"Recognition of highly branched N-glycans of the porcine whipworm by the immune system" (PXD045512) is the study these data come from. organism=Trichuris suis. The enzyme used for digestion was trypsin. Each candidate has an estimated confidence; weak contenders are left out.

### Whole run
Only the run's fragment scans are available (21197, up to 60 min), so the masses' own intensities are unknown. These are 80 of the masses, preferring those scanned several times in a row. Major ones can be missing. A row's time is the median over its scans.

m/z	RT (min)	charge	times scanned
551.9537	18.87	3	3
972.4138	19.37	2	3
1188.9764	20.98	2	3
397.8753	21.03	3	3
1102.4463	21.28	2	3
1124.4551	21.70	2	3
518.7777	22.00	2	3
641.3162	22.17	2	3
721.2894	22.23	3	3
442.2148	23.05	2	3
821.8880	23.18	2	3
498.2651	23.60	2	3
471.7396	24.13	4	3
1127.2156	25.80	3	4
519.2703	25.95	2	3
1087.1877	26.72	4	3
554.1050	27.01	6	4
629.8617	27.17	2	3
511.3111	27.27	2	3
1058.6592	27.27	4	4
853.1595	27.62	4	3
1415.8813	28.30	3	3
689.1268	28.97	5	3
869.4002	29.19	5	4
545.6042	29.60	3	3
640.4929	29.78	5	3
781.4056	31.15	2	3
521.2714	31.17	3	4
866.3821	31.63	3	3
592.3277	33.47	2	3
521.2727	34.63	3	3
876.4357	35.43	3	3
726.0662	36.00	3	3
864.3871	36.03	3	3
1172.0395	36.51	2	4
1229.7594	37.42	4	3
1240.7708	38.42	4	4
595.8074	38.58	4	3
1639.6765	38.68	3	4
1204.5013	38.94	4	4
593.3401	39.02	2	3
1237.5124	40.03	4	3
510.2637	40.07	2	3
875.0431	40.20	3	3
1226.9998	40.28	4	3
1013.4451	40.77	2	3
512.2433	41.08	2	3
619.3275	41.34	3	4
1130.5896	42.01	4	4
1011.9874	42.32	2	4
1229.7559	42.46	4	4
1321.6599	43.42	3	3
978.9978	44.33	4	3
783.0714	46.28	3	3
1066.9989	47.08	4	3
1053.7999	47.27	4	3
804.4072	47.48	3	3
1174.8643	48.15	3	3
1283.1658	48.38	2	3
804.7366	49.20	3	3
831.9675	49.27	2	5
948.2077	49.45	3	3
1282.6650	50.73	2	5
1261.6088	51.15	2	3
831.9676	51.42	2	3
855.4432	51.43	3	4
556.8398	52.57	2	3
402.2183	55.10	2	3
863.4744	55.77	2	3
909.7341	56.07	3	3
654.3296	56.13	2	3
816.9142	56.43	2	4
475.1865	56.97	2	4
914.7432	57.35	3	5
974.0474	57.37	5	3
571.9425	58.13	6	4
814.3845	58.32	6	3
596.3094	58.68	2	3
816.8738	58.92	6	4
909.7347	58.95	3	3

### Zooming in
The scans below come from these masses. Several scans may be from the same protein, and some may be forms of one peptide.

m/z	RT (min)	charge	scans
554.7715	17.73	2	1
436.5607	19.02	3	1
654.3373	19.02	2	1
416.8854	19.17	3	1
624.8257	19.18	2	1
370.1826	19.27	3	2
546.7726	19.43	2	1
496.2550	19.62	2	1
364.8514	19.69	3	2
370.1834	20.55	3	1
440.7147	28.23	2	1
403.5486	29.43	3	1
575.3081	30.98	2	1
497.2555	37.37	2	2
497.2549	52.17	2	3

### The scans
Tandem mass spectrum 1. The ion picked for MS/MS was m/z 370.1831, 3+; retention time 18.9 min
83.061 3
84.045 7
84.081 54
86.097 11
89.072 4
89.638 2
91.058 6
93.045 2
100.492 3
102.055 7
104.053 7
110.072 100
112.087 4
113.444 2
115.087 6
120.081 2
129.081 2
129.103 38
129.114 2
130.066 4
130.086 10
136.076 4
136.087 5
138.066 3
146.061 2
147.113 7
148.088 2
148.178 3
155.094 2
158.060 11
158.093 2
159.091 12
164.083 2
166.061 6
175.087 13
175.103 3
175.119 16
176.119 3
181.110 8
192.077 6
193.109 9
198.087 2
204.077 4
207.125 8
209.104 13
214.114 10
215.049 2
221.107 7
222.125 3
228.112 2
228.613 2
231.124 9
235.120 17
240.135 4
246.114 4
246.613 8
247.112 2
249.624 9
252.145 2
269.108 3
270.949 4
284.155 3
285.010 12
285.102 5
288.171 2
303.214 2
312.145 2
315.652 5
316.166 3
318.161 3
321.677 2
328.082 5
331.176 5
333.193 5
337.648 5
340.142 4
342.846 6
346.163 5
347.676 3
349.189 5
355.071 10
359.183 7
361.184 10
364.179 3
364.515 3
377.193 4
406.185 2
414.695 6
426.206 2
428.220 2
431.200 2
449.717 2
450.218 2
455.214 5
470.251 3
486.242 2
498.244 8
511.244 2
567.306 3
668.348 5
Interpreted peaks: 84.045 -> imm(E-18), 84.081 -> imm(K-17), 102.055 -> a_1, 104.053 -> imm(M), 110.072 -> imm(H), 129.103 -> y_1-18, 130.086 -> y_1-17, 147.113 -> y_1, 159.091 -> imm(W), 240.135 -> b_2-18, 284.155 -> y_4^2+, 316.166 -> y_2-17, 333.193 -> y_2, 364.179 -> parent-18^3+, 364.515 -> parent-18^3+ 13C, 377.193 -> b_3-18, 426.206 -> y_6^2+, 470.251 -> y_3, 567.306 -> y_4
Suggested sequence: EKHM(+15.99)PHWK
Confidence: 95%

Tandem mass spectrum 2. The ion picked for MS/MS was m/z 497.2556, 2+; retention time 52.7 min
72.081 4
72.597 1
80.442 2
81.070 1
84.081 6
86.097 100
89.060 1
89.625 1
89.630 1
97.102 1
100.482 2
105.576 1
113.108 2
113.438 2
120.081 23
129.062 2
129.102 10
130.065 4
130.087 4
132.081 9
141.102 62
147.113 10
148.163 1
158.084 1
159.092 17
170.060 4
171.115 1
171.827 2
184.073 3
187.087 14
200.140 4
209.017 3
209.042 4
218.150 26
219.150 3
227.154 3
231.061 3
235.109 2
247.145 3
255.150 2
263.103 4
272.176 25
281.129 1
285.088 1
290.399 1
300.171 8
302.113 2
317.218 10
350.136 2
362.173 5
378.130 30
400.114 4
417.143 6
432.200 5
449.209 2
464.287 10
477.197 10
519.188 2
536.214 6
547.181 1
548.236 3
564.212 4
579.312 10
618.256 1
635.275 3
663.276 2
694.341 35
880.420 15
Interpreted peaks: 72.081 -> imm(V), 84.081 -> imm(K-17), 86.097 -> imm(L/I), 120.081 -> imm(F), 129.102 -> y_1-18, 130.087 -> y_1-17, 147.113 -> y_1, 159.092 -> imm(W), 200.140 -> y_2-18, 218.150 -> y_2, 219.150 -> internal-FV-28, 231.061 -> internal-DD, 235.109 -> internal-DF-28, 247.145 -> internal-FV, 263.103 -> internal-DF, 272.176 -> a_2, 300.171 -> b_2, 302.113 -> internal-WD, 317.218 -> y_3, 362.173 -> internal-DFV, 378.130 -> internal-DDF, 417.143 -> internal-WDD, 432.200 -> y_7-17^2+, 464.287 -> y_4, 477.197 -> internal-DDFV, 564.212 -> internal-WDDF, 579.312 -> y_5, 694.341 -> y_6, 880.420 -> y_7
Suggested sequence: LWDDFVAK
Confidence: 99%

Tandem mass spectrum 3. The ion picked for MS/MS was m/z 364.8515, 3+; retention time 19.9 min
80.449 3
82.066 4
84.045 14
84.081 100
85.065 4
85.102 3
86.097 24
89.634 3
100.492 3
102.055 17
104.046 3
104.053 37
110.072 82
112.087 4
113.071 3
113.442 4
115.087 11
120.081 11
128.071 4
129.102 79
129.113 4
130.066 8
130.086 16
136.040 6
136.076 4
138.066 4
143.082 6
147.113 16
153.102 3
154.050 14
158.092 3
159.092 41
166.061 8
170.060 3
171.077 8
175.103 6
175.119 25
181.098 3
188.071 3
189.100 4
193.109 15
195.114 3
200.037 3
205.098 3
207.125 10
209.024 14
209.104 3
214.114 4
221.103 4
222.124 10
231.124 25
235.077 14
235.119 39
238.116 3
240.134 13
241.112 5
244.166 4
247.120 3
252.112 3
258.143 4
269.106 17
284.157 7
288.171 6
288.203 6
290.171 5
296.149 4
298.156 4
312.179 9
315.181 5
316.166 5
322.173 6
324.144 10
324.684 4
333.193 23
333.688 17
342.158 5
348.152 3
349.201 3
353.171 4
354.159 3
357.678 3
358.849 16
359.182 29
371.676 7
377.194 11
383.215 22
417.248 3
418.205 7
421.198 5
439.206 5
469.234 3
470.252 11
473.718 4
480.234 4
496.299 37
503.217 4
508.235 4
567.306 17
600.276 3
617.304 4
Against scan 1, this peptide measures about 15.99 Da lighter. Shared peaks include scan 1's y_1, y_2, y_3, y_4 and y_4^2+. Moved by the same mass, divided by the ion's charge: scan 1's y_6^2+ to 418.205.
Interpreted peaks: 84.045 -> imm(E-18), 84.081 -> imm(K-17), 102.055 -> a_1, 104.053 -> imm(M), 110.072 -> imm(H), 129.102 -> y_1-18, 130.086 -> y_1-17, 147.113 -> y_1, 159.092 -> imm(W), 189.100 -> b_3-18^2+, 240.134 -> b_2-18, 258.143 -> b_2, 284.157 -> y_4^2+, 315.181 -> y_2-18, 316.166 -> y_2-17, 333.193 -> y_2, 358.849 -> parent-18^3+, 359.182 -> parent-17^3+, 371.676 -> b_6-18^2+, 377.194 -> b_3-18, 418.205 -> y_6^2+, 421.198 -> internal-PHW, 470.252 -> y_3, 473.718 -> b_7^2+, 503.217 -> internal-HMPH, 508.235 -> b_4-18, 567.306 -> y_4
Suggested sequence: EKHMPHWK
Confidence: 99%

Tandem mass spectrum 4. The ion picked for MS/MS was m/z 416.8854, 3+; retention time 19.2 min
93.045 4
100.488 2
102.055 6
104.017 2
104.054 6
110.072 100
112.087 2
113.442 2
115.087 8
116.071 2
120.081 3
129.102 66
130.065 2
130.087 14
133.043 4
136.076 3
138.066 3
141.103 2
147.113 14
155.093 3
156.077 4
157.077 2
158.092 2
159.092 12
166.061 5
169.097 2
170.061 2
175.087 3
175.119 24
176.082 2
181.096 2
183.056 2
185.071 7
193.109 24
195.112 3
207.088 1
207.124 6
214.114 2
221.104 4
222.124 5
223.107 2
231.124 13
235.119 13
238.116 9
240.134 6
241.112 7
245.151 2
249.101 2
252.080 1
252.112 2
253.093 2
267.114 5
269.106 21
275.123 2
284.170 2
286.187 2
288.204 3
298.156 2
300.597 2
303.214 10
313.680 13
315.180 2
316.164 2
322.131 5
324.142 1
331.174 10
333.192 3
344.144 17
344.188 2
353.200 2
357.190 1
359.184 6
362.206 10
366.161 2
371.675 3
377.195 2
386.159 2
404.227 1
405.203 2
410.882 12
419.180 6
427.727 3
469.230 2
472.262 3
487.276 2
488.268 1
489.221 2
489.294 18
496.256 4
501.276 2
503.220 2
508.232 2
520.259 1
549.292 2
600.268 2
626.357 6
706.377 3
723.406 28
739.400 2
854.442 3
Against scan 3, the neutral mass is about 156.10 Da heavier. Shifted by that mass, divided by the ion's charge: that scan's y_1 to 303.214 (y_2 here), y_2 to 489.294 (y_3 here), y_3 to 626.357 (y_4 here), y_4 to 723.406 (y_5 here), y_4^2+ to 362.206 (y_5^2+ here).
Interpreted peaks: 102.055 -> a_1, 104.054 -> imm(M), 110.072 -> imm(H), 112.087 -> imm(R-17), 158.092 -> y_1-17, 159.092 -> imm(W), 175.119 -> y_1, 207.124 -> internal-PH-28, 235.119 -> internal-PH, 240.134 -> b_2-18, 241.112 -> internal-HM-28, 245.151 -> y_3^2+, 269.106 -> internal-HM, 286.187 -> y_2-17, 303.214 -> y_2, 313.680 -> y_4^2+, 315.180 -> internal-WK, 331.174 -> y_7^3+, 362.206 -> y_5^2+, 366.161 -> internal-HMP, 371.675 -> b_6-18^2+, 377.195 -> b_3-18, 410.882 -> parent-18^3+, 427.727 -> y_6^2+, 472.262 -> y_3-17, 489.294 -> y_3, 496.256 -> y_7^2+, 503.220 -> internal-HMPH, 508.232 -> b_4-18, 549.292 -> internal-PHWK, 626.357 -> y_4, 706.377 -> y_5-17, 723.406 -> y_5, 854.442 -> y_6
Suggested sequence: EKHMPHWKR
Confidence: 99%

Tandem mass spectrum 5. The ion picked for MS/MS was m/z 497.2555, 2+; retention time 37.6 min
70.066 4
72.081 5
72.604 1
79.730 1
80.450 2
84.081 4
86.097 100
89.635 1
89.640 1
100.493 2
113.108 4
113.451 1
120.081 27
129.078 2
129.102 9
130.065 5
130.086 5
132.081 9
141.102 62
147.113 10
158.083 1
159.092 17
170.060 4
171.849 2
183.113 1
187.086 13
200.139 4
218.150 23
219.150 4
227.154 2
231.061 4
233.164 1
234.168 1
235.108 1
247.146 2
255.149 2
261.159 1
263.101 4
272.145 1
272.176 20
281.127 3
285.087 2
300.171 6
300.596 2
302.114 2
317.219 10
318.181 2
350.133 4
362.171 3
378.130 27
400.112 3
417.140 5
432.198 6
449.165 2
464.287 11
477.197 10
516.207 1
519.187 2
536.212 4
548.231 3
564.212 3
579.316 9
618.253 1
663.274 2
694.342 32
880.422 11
Same precursor as scan 2, but 15 min earlier. Shared peaks include that scan's b_2, y_1, y_2, y_3, y_4, y_5, y_6 and y_7.
Interpreted peaks: 72.081 -> imm(V), 84.081 -> imm(K-17), 86.097 -> imm(L/I), 120.081 -> imm(F), 129.102 -> y_1-18, 130.086 -> y_1-17, 147.113 -> y_1, 159.092 -> imm(W), 200.139 -> y_2-18, 218.150 -> y_2, 219.150 -> internal-FV-28, 231.061 -> internal-DD, 235.108 -> internal-DF-28, 247.146 -> internal-FV, 263.101 -> internal-DF, 272.176 -> a_2, 300.171 -> b_2, 302.114 -> internal-WD, 317.219 -> y_3, 318.181 -> internal-FVA, 362.171 -> internal-DFV, 378.130 -> internal-DDF, 417.140 -> internal-WDD, 432.198 -> y_7-17^2+, 464.287 -> y_4, 477.197 -> internal-DDFV, 564.212 -> internal-WDDF, 579.316 -> y_5, 694.342 -> y_6, 880.422 -> y_7
Suggested sequence: LWDDFVAK
Confidence: 99%

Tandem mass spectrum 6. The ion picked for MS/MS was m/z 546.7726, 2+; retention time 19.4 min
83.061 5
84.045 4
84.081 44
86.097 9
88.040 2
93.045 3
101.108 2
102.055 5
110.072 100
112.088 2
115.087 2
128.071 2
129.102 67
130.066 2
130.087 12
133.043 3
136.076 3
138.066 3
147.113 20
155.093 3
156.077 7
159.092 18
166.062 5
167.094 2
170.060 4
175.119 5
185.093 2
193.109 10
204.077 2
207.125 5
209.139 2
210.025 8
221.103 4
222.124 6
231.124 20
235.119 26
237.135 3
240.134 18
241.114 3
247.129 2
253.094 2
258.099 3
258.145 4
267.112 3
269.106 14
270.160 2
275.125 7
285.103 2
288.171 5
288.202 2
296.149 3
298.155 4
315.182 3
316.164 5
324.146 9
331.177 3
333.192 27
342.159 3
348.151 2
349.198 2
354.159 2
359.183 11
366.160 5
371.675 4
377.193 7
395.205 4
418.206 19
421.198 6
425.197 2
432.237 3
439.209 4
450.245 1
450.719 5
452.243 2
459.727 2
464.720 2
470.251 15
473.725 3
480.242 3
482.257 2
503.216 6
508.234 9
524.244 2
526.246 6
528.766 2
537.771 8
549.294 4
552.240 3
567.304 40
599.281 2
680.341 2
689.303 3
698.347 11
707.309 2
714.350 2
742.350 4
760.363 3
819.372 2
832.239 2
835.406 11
Same neutral mass as scan 3, at another charge. The peaks in common include scan 3's b_2, b_7^2+, y_1, y_2, y_3, y_4 and y_6^2+.
Interpreted peaks: 84.045 -> imm(E-18), 84.081 -> imm(K-17), 101.108 -> imm(K), 102.055 -> a_1, 110.072 -> imm(H), 129.102 -> y_1-18, 130.087 -> y_1-17, 147.113 -> y_1, 159.092 -> imm(W), 207.125 -> internal-PH-28, 235.119 -> internal-PH, 240.134 -> b_2-18, 241.114 -> internal-HM-28, 258.145 -> b_2, 269.106 -> internal-HM, 296.149 -> internal-HW-28, 315.182 -> y_2-18, 316.164 -> y_2-17, 324.146 -> internal-HW, 333.192 -> y_2, 366.160 -> internal-HMP, 371.675 -> b_6-18^2+, 377.193 -> b_3-18, 395.205 -> b_3, 418.206 -> y_6^2+, 421.198 -> internal-PHW, 452.243 -> y_3-18, 464.720 -> b_7-18^2+, 470.251 -> y_3, 473.725 -> b_7^2+, 482.257 -> y_7^2+, 503.216 -> internal-HMPH, 508.234 -> b_4-18, 526.246 -> b_4, 537.771 -> parent-18^2+, 549.294 -> y_4-18, 552.240 -> internal-MPHW, 567.304 -> y_4, 698.347 -> y_5, 742.350 -> b_6-18, 760.363 -> b_6, 835.406 -> y_6
Suggested sequence: EKHMPHWK
Confidence: 99%

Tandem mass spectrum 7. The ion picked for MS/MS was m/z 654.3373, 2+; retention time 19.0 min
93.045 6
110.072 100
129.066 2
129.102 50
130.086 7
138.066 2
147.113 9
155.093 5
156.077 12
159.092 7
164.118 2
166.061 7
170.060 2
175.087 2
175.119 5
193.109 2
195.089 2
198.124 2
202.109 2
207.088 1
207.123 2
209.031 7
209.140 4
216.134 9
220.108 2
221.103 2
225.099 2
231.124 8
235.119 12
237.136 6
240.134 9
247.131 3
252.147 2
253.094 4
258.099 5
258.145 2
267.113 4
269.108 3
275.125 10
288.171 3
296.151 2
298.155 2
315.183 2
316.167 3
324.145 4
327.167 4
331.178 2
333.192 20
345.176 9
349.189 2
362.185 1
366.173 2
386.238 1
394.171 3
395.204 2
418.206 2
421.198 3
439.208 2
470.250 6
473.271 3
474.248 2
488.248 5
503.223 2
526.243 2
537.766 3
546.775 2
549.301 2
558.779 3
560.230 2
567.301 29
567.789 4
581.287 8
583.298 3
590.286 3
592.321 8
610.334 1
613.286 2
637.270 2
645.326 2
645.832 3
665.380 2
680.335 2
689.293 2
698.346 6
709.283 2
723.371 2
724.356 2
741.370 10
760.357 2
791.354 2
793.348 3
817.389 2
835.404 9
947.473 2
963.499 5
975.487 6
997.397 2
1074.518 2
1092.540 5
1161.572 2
Compared with scan 3, this peptide measures about 215.13 Da heavier. Recurring here: scan 3's y_1, y_2, y_3, y_4 and y_6^2+. Shifted by that mass, divided by the ion's charge: that scan's b_2 to 473.271 (b_4 here), b_7^2+ to 581.287 (b_9^2+ here).
Interpreted peaks: 110.072 -> imm(H), 129.102 -> y_1-18, 130.086 -> y_1-17, 147.113 -> y_1, 159.092 -> imm(W), 198.124 -> b_2-18, 207.123 -> internal-PH-28, 216.134 -> b_2, 235.119 -> internal-PH, 240.134 -> internal-KE-18, 258.145 -> internal-KE, 269.108 -> internal-HM, 296.151 -> internal-HW-28, 315.183 -> y_2-18, 316.167 -> y_2-17, 324.145 -> internal-HW, 327.167 -> b_3-18, 333.192 -> y_2, 345.176 -> b_3, 362.185 -> b_6-18^2+, 386.238 -> internal-KEK, 395.204 -> internal-EKH, 418.206 -> y_6^2+, 421.198 -> internal-PHW, 470.250 -> y_3, 473.271 -> b_4, 488.248 -> b_8^2+, 526.243 -> internal-EKHM, 537.766 -> y_8-18^2+, 546.775 -> y_8^2+, 567.301 -> y_4, 581.287 -> b_9^2+, 592.321 -> b_5-18, 610.334 -> b_5, 645.326 -> parent-18^2+, 645.832 -> parent-17^2+, 698.346 -> y_5, 741.370 -> b_6, 835.404 -> y_6, 963.499 -> y_7, 975.487 -> b_8, 1092.540 -> y_8, 1161.572 -> b_9
Suggested sequence: SKEKHMPHWK
Confidence: 99%

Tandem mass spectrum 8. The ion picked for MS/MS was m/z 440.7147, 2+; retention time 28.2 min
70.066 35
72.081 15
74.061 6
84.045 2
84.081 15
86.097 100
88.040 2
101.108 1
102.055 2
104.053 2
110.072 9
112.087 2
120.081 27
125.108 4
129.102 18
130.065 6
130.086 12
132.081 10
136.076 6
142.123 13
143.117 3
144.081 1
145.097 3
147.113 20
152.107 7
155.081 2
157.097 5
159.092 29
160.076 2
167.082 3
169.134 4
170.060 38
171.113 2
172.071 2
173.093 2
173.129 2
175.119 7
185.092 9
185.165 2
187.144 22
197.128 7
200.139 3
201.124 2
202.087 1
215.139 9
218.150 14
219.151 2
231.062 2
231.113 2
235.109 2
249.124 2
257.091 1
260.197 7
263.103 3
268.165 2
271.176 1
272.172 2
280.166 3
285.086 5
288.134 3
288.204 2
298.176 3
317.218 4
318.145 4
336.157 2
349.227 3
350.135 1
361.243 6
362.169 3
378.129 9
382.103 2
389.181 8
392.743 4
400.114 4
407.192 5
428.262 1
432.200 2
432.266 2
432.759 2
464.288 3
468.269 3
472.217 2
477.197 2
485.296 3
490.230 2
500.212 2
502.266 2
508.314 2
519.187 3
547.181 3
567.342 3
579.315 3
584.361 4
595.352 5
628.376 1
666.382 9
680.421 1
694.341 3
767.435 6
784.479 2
Against scan 5, the neutral mass is about 113.08 Da lighter. Recurring here: scan 5's y_1, y_2, y_3, y_4, y_5 and y_6.
Interpreted peaks: 72.081 -> imm(V), 84.081 -> imm(K-17), 88.040 -> imm(D), 101.108 -> imm(K), 120.081 -> imm(F), 129.102 -> y_1-18, 130.086 -> y_1-17, 147.113 -> y_1, 159.092 -> imm(W), 200.139 -> y_2-18, 201.124 -> y_2-17, 218.150 -> y_2, 219.151 -> y_2 13C, 317.218 -> y_3, 362.169 -> internal-DFV, 378.129 -> internal-DDF, 432.200 -> parent-17^2+, 464.288 -> y_4, 477.197 -> internal-DDFV, 579.315 -> y_5, 694.341 -> y_6
Suggested sequence: WDDFVAK
Confidence: 98%

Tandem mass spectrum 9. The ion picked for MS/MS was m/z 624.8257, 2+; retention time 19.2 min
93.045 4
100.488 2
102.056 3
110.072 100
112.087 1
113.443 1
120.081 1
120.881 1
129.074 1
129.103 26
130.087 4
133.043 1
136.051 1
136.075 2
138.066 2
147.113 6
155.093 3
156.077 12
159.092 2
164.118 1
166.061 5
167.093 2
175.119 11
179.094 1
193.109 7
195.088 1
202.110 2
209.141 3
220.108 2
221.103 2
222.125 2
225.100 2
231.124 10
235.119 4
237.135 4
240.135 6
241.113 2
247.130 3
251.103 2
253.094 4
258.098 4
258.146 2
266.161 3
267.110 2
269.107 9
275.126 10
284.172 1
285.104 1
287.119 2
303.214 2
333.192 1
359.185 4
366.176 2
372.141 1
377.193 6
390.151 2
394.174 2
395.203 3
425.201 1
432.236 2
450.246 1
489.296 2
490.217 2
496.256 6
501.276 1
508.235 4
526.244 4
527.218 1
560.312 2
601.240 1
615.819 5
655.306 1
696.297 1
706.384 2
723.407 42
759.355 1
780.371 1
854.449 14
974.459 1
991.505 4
Same neutral mass as scan 4, in a different charge state and at about the same time. Shared peaks include that scan's y_1, y_2, y_3, y_5, y_6 and y_7^2+.
Interpreted peaks: 102.056 -> a_1, 110.072 -> imm(H), 112.087 -> imm(R-17), 159.092 -> imm(W), 175.119 -> y_1, 235.119 -> internal-PH, 240.135 -> b_2-18, 241.113 -> internal-HM-28, 258.146 -> b_2, 266.161 -> internal-KH, 269.107 -> internal-HM, 303.214 -> y_2, 377.193 -> b_3-18, 395.203 -> b_3, 489.296 -> y_3, 496.256 -> y_7^2+, 508.235 -> b_4-18, 526.244 -> b_4, 615.819 -> parent-18^2+, 706.384 -> y_5-17, 723.407 -> y_5, 854.449 -> y_6, 991.505 -> y_7
Suggested sequence: EKHMPHWKR
Confidence: 99%

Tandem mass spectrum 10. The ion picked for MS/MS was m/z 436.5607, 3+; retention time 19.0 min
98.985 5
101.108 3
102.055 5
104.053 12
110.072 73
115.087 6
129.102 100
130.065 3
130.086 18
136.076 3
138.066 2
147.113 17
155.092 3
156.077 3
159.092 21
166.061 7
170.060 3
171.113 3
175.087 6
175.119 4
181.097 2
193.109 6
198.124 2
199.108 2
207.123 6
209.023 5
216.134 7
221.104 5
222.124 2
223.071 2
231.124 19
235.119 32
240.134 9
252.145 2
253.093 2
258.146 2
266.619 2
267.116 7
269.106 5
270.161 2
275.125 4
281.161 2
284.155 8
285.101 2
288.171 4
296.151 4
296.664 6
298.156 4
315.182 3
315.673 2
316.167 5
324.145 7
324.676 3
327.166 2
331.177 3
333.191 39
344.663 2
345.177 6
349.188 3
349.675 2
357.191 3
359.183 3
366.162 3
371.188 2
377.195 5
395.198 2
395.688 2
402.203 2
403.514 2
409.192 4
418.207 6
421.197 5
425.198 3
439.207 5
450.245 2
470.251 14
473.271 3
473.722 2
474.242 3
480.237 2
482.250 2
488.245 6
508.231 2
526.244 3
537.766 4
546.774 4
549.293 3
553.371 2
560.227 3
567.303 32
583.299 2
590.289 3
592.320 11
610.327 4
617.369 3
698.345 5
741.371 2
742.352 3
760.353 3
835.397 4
Same neutral mass as scan 7, in a different charge state and at about the same time. Shared peaks include scan 7's y_1, y_2, y_3, y_4, y_5, y_6, y_6^2+ and y_8^2+.
Interpreted peaks: 101.108 -> imm(K), 102.055 -> imm(E), 104.053 -> imm(M), 110.072 -> imm(H), 129.102 -> y_1-18, 130.086 -> y_1-17, 147.113 -> y_1, 159.092 -> imm(W), 198.124 -> b_2-18, 199.108 -> b_2-17, 207.123 -> internal-PH-28, 216.134 -> b_2, 235.119 -> internal-PH, 240.134 -> internal-KE-18, 258.146 -> internal-KE, 269.106 -> internal-HM, 284.155 -> y_4^2+, 296.151 -> internal-HW-28, 296.664 -> b_5-18^2+, 315.182 -> y_2-18, 316.167 -> y_2-17, 324.145 -> internal-HW, 327.166 -> b_3-18, 333.191 -> y_2, 345.177 -> b_3, 349.675 -> y_5^2+, 366.162 -> internal-HMP, 371.188 -> b_6^2+, 418.207 -> y_6^2+, 421.197 -> internal-PHW, 470.251 -> y_3, 473.271 -> b_4, 482.250 -> y_7^2+, 488.245 -> b_8^2+, 526.244 -> internal-EKHM, 537.766 -> y_8-18^2+, 546.774 -> y_8^2+, 549.293 -> y_4-18, 567.303 -> y_4, 592.320 -> b_5-18, 610.327 -> b_5, 698.345 -> y_5, 741.371 -> b_6, 835.397 -> y_6
Suggested sequence: SKEKHMPHWK
Confidence: 99%

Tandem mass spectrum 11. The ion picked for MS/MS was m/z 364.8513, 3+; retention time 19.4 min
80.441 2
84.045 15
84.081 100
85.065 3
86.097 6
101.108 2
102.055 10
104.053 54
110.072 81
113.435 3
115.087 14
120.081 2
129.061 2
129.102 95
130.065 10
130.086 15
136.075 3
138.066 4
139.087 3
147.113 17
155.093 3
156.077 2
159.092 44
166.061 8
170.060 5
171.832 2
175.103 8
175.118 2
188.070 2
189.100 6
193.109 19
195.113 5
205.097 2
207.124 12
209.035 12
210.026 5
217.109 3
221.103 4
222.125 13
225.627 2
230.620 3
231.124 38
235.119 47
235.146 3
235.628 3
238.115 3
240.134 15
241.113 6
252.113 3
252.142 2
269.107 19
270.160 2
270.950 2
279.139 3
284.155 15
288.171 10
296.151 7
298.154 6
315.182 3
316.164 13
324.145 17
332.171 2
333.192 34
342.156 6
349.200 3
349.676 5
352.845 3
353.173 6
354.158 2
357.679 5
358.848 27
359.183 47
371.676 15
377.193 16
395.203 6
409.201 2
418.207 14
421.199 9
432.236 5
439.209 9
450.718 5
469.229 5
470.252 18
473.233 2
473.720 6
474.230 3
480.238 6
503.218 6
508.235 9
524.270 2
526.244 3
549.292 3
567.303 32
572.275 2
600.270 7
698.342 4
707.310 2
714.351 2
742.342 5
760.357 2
Same precursor as scan 3. Recurring here: that scan's b_7^2+, y_1, y_2, y_3, y_4, y_4^2+ and y_6^2+.
Interpreted peaks: 84.045 -> imm(E-18), 84.081 -> imm(K-17), 101.108 -> imm(K), 102.055 -> a_1, 104.053 -> imm(M), 110.072 -> imm(H), 129.102 -> y_1-18, 130.086 -> y_1-17, 147.113 -> y_1, 159.092 -> imm(W), 189.100 -> b_3-18^2+, 207.124 -> internal-PH-28, 235.119 -> internal-PH, 235.628 -> y_3^2+, 240.134 -> b_2-18, 241.113 -> internal-HM-28, 269.107 -> internal-HM, 279.139 -> y_6^3+, 284.155 -> y_4^2+, 296.151 -> internal-HW-28, 315.182 -> y_2-18, 316.164 -> y_2-17, 324.145 -> internal-HW, 333.192 -> y_2, 349.676 -> y_5^2+, 358.848 -> parent-18^3+, 371.676 -> b_6-18^2+, 377.193 -> b_3-18, 395.203 -> b_3, 418.207 -> y_6^2+, 421.199 -> internal-PHW, 470.252 -> y_3, 473.720 -> b_7^2+, 503.218 -> internal-HMPH, 508.235 -> b_4-18, 526.244 -> b_4, 549.292 -> y_4-18, 567.303 -> y_4, 698.342 -> y_5, 742.342 -> b_6-18, 760.357 -> b_6
Suggested sequence: EKHMPHWK
Confidence: 99%

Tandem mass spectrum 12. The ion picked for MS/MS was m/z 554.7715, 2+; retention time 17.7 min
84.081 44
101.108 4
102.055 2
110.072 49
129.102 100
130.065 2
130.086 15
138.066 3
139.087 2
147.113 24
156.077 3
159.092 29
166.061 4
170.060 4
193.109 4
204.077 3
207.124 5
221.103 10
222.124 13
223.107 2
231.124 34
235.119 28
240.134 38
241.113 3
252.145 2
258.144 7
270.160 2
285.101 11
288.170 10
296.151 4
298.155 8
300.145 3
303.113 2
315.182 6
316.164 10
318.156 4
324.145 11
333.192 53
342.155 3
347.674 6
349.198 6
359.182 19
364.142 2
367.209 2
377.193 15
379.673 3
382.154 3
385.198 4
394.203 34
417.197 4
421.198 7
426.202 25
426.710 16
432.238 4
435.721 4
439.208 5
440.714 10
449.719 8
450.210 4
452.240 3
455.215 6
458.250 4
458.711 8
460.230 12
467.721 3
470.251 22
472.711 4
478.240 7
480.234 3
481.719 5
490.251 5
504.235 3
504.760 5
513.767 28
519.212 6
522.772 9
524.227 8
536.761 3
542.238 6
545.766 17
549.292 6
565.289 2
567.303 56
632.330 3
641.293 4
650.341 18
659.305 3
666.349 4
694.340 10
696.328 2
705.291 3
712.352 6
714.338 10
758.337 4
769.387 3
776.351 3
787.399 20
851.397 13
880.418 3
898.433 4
The same neutral mass as scan 1, in a different charge state. Shared peaks include that scan's y_1, y_2, y_3, y_4 and y_6^2+.
Interpreted peaks: 84.081 -> imm(K-17), 101.108 -> imm(K), 102.055 -> a_1, 110.072 -> imm(H), 129.102 -> y_1-18, 130.086 -> y_1-17, 147.113 -> y_1, 159.092 -> imm(W), 240.134 -> b_2-18, 258.144 -> b_2, 315.182 -> y_2-18, 316.164 -> y_2-17, 333.192 -> y_2, 367.209 -> a_3, 377.193 -> b_3-18, 379.673 -> b_6-18^2+, 382.154 -> internal-HM(+15.99)P, 394.203 -> y_6-64^2+, 421.198 -> internal-PHW, 426.202 -> y_6^2+, 452.240 -> y_3-18, 458.250 -> y_7-64^2+, 470.251 -> y_3, 472.711 -> b_7-18^2+, 478.240 -> b_4-64, 481.719 -> b_7^2+, 490.251 -> y_7^2+, 519.212 -> internal-HM(+15.99)PH, 522.772 -> parent-64^2+, 524.227 -> b_4-18, 542.238 -> b_4, 545.766 -> parent-18^2+, 549.292 -> y_4-18, 567.303 -> y_4, 650.341 -> y_5-64, 712.352 -> b_6-64, 714.338 -> y_5, 758.337 -> b_6-18, 776.351 -> b_6, 787.399 -> y_6-64, 851.397 -> y_6, 898.433 -> b_7-64
Suggested sequence: EKHM(+15.99)PHWK
Confidence: 99%

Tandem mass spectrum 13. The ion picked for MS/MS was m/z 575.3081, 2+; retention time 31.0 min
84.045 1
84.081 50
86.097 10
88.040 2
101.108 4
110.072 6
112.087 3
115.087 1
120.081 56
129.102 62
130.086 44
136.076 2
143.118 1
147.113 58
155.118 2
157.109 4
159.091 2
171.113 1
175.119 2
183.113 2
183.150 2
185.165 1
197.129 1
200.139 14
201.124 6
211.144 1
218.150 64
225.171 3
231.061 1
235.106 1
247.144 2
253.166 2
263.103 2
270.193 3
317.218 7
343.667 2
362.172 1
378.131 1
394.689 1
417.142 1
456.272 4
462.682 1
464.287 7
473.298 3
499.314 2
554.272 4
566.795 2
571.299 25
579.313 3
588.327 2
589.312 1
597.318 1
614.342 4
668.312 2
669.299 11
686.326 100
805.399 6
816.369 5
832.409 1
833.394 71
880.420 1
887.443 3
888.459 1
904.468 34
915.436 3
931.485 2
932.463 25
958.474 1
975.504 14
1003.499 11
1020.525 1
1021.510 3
Compared with scan 2, this peptide measures about 156.10 Da heavier. The peaks in common include that scan's y_1, y_2, y_3, y_4, y_5 and y_7. Moved by the same mass: scan 2's b_2 to 456.272 (b_3 here).
Interpreted peaks: 84.081 -> imm(K-17), 86.097 -> imm(L/I), 88.040 -> imm(D), 101.108 -> imm(K), 112.087 -> imm(R-17), 120.081 -> imm(F), 129.102 -> y_1-18, 130.086 -> y_1-17, 143.118 -> internal-VA-28, 147.113 -> y_1, 159.091 -> imm(W), 171.113 -> internal-VA, 200.139 -> y_2-18, 201.124 -> y_2-17, 218.150 -> y_2, 231.061 -> internal-DD, 235.106 -> internal-DF-28, 247.144 -> internal-FV, 253.166 -> b_2-17, 263.103 -> internal-DF, 270.193 -> b_2, 317.218 -> y_3, 343.667 -> b_5^2+, 362.172 -> internal-DFV, 378.131 -> internal-DDF, 417.142 -> internal-WDD, 456.272 -> b_3, 464.287 -> y_4, 554.272 -> b_4-17, 566.795 -> parent-17^2+, 571.299 -> b_4, 579.313 -> y_5, 668.312 -> b_5-18, 669.299 -> b_5-17, 686.326 -> b_5, 805.399 -> a_6, 816.369 -> b_6-17, 833.394 -> b_6, 880.420 -> y_7, 904.468 -> a_7, 915.436 -> b_7-17, 932.463 -> b_7, 975.504 -> a_8, 1003.499 -> b_8
Suggested sequence: RLWDDFVAK
Confidence: 99%

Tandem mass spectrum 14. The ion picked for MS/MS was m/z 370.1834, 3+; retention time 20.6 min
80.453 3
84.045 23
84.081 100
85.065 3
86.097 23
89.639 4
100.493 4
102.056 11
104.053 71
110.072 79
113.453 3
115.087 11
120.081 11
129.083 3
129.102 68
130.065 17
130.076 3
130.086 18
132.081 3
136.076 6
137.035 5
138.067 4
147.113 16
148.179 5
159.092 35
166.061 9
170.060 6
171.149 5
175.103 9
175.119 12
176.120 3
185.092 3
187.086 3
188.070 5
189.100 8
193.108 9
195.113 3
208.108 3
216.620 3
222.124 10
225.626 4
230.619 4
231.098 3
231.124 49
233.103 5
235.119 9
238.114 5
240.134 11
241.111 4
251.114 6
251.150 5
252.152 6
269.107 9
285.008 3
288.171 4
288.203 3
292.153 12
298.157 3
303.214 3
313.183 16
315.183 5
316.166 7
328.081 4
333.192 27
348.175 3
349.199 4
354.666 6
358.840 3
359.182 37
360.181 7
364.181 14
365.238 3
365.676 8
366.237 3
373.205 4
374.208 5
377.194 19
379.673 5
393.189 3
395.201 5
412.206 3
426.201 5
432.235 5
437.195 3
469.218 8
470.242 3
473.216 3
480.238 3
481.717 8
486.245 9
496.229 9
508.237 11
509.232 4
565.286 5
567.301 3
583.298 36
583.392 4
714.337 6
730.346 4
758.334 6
The same neutral mass as scan 12, at another charge, but 3 min later. A modification may sit on another residue here, which would move the fragments between the two sites. Recurring here: that scan's b_7^2+, y_1, y_2, y_5 and y_6^2+.
Interpreted peaks: 84.045 -> imm(E-18), 84.081 -> imm(K-17), 102.056 -> a_1, 104.053 -> imm(M), 110.072 -> imm(H), 129.102 -> y_1-18, 130.086 -> y_1-17, 147.113 -> y_1, 159.092 -> imm(W), 189.100 -> b_3-18^2+, 240.134 -> b_2-18, 292.153 -> y_4^2+, 315.183 -> y_2-18, 316.166 -> y_2-17, 333.192 -> y_2, 364.181 -> parent-18^3+, 377.194 -> b_3-18, 379.673 -> b_6-18^2+, 395.201 -> b_3, 426.201 -> y_6^2+, 437.195 -> internal-PH(+15.99)W, 469.218 -> y_3-17, 481.717 -> b_7^2+, 486.245 -> y_3, 508.237 -> b_4-18, 565.286 -> y_4-18, 583.298 -> y_4, 714.337 -> y_5, 758.334 -> b_6-18
Suggested sequence: EKHMPH(+15.99)WK
Confidence: 95%

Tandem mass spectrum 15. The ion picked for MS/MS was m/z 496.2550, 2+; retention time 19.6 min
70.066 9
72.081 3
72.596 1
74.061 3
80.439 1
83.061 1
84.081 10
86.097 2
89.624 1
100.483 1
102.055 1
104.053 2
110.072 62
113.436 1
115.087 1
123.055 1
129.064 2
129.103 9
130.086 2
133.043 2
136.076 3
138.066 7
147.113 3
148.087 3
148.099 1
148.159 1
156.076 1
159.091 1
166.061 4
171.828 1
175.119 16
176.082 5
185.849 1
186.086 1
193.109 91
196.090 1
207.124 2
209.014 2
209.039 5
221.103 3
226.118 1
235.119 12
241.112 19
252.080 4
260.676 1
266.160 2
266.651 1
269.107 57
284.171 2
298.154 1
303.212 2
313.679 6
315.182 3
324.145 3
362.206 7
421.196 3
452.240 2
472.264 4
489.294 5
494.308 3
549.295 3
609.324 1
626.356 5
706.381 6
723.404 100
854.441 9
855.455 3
Compared with scan 4, the neutral mass is about 257.14 Da lighter. Recurring here: that scan's y_1, y_2, y_3, y_4, y_4^2+, y_5, y_5^2+ and y_6.
Interpreted peaks: 70.066 -> imm(P), 84.081 -> imm(K-17), 104.053 -> imm(M), 110.072 -> imm(H), 159.091 -> imm(W), 175.119 -> y_1, 207.124 -> internal-PH-28, 235.119 -> internal-PH, 241.112 -> a_2, 269.107 -> b_2, 303.212 -> y_2, 313.679 -> y_4^2+, 315.182 -> internal-WK, 324.145 -> internal-HW, 362.206 -> y_5^2+, 421.196 -> internal-PHW, 452.240 -> internal-HWK, 472.264 -> y_3-17, 489.294 -> y_3, 549.295 -> internal-PHWK, 609.324 -> y_4-17, 626.356 -> y_4, 706.381 -> y_5-17, 723.404 -> y_5, 854.441 -> y_6
Suggested sequence: HMPHWKR
Confidence: 99%

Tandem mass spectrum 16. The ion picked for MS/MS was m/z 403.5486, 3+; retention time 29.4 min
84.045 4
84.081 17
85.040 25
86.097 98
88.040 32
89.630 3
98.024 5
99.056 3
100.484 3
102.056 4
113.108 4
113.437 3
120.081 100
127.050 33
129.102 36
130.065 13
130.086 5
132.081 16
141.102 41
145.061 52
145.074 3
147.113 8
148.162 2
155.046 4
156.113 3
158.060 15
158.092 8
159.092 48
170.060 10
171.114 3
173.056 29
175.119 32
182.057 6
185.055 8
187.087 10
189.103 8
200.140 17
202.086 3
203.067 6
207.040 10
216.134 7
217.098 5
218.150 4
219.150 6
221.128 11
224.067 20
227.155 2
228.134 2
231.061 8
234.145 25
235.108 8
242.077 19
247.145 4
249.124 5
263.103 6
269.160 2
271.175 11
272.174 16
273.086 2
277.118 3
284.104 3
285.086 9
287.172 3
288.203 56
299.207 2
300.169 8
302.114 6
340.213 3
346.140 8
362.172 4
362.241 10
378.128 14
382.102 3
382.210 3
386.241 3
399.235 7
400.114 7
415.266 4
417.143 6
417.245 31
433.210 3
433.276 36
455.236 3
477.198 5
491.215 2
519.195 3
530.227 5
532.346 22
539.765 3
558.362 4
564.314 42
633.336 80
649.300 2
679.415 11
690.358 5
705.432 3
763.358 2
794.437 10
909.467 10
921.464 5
Relative to scan 2, this peptide measures about 215.13 Da heavier. Shared peaks include scan 2's b_2 and y_1. Shifted by that mass: that scan's y_2 to 433.276 (y_4 here), y_3 to 532.346 (y_5 here), y_4 to 679.415 (y_6 here), y_5 to 794.437 (y_7 here), y_6 to 909.467 (y_8 here).
Interpreted peaks: 84.081 -> imm(K-17), 86.097 -> imm(L/I), 88.040 -> imm(D), 120.081 -> imm(F), 129.102 -> y_1-18, 130.086 -> y_1-17, 147.113 -> y_1, 159.092 -> imm(W), 216.134 -> y_2-18, 234.145 -> y_2, 269.160 -> internal-AKS-18, 272.174 -> a_2, 287.172 -> internal-AKS, 299.207 -> internal-VAK, 300.169 -> b_2, 340.213 -> y_6^2+, 362.172 -> internal-DFV, 362.241 -> y_3, 378.128 -> internal-DDF, 386.241 -> internal-VAKS, 415.266 -> y_4-18, 417.143 -> internal-WDD, 433.210 -> internal-DFVA, 433.276 -> y_4, 455.236 -> y_8^2+, 477.198 -> internal-DDFV, 530.227 -> b_4, 532.346 -> y_5, 539.765 -> y_9-17^2+, 679.415 -> y_6, 794.437 -> y_7, 909.467 -> y_8
Suggested sequence: LWDDFVAKSK
Confidence: 99%

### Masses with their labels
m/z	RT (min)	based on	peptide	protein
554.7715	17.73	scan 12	EKHM(+15.99)PHWK	Uncharacterized protein (A0A085N0C9)
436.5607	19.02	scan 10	SKEKHMPHWK	Uncharacterized protein (A0A085N0C9)
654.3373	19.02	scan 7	SKEKHMPHWK	Uncharacterized protein (A0A085N0C9)
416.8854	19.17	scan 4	EKHMPHWKR	Uncharacterized protein (A0A085N0C9)
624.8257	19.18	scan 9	EKHMPHWKR	Uncharacterized protein (A0A085N0C9)
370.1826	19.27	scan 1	EKHM(+15.99)PHWK	Uncharacterized protein (A0A085N0C9)
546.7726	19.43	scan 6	EKHMPHWK	Uncharacterized protein (A0A085N0C9)
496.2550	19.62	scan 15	HMPHWKR	Uncharacterized protein (A0A085N0C9)
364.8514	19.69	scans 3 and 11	EKHMPHWK	Uncharacterized protein (A0A085N0C9)
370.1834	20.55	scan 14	EKHMPH(+15.99)WK	Uncharacterized protein (A0A085N0C9)
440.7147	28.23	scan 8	WDDFVAK	Uncharacterized protein (A0A085N0C9)
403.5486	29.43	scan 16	LWDDFVAKSK	Uncharacterized protein (A0A085N0C9)
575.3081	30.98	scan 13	RLWDDFVAK	Uncharacterized protein (A0A085N0C9)
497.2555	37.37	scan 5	LWDDFVAK	Uncharacterized protein (A0A085N0C9)
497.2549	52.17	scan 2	LWDDFVAK	Uncharacterized protein (A0A085N0C9)

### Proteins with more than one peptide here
- Scans 1, 2, 3, 4, 5, 6, 7, 8, 9, 10, 11, 12, 13, 14, 15 and 16: 8 peptides of Uncharacterized protein (M514_10152, A0A085N0C9). These scans cover residues 304-323 of its 408 residues.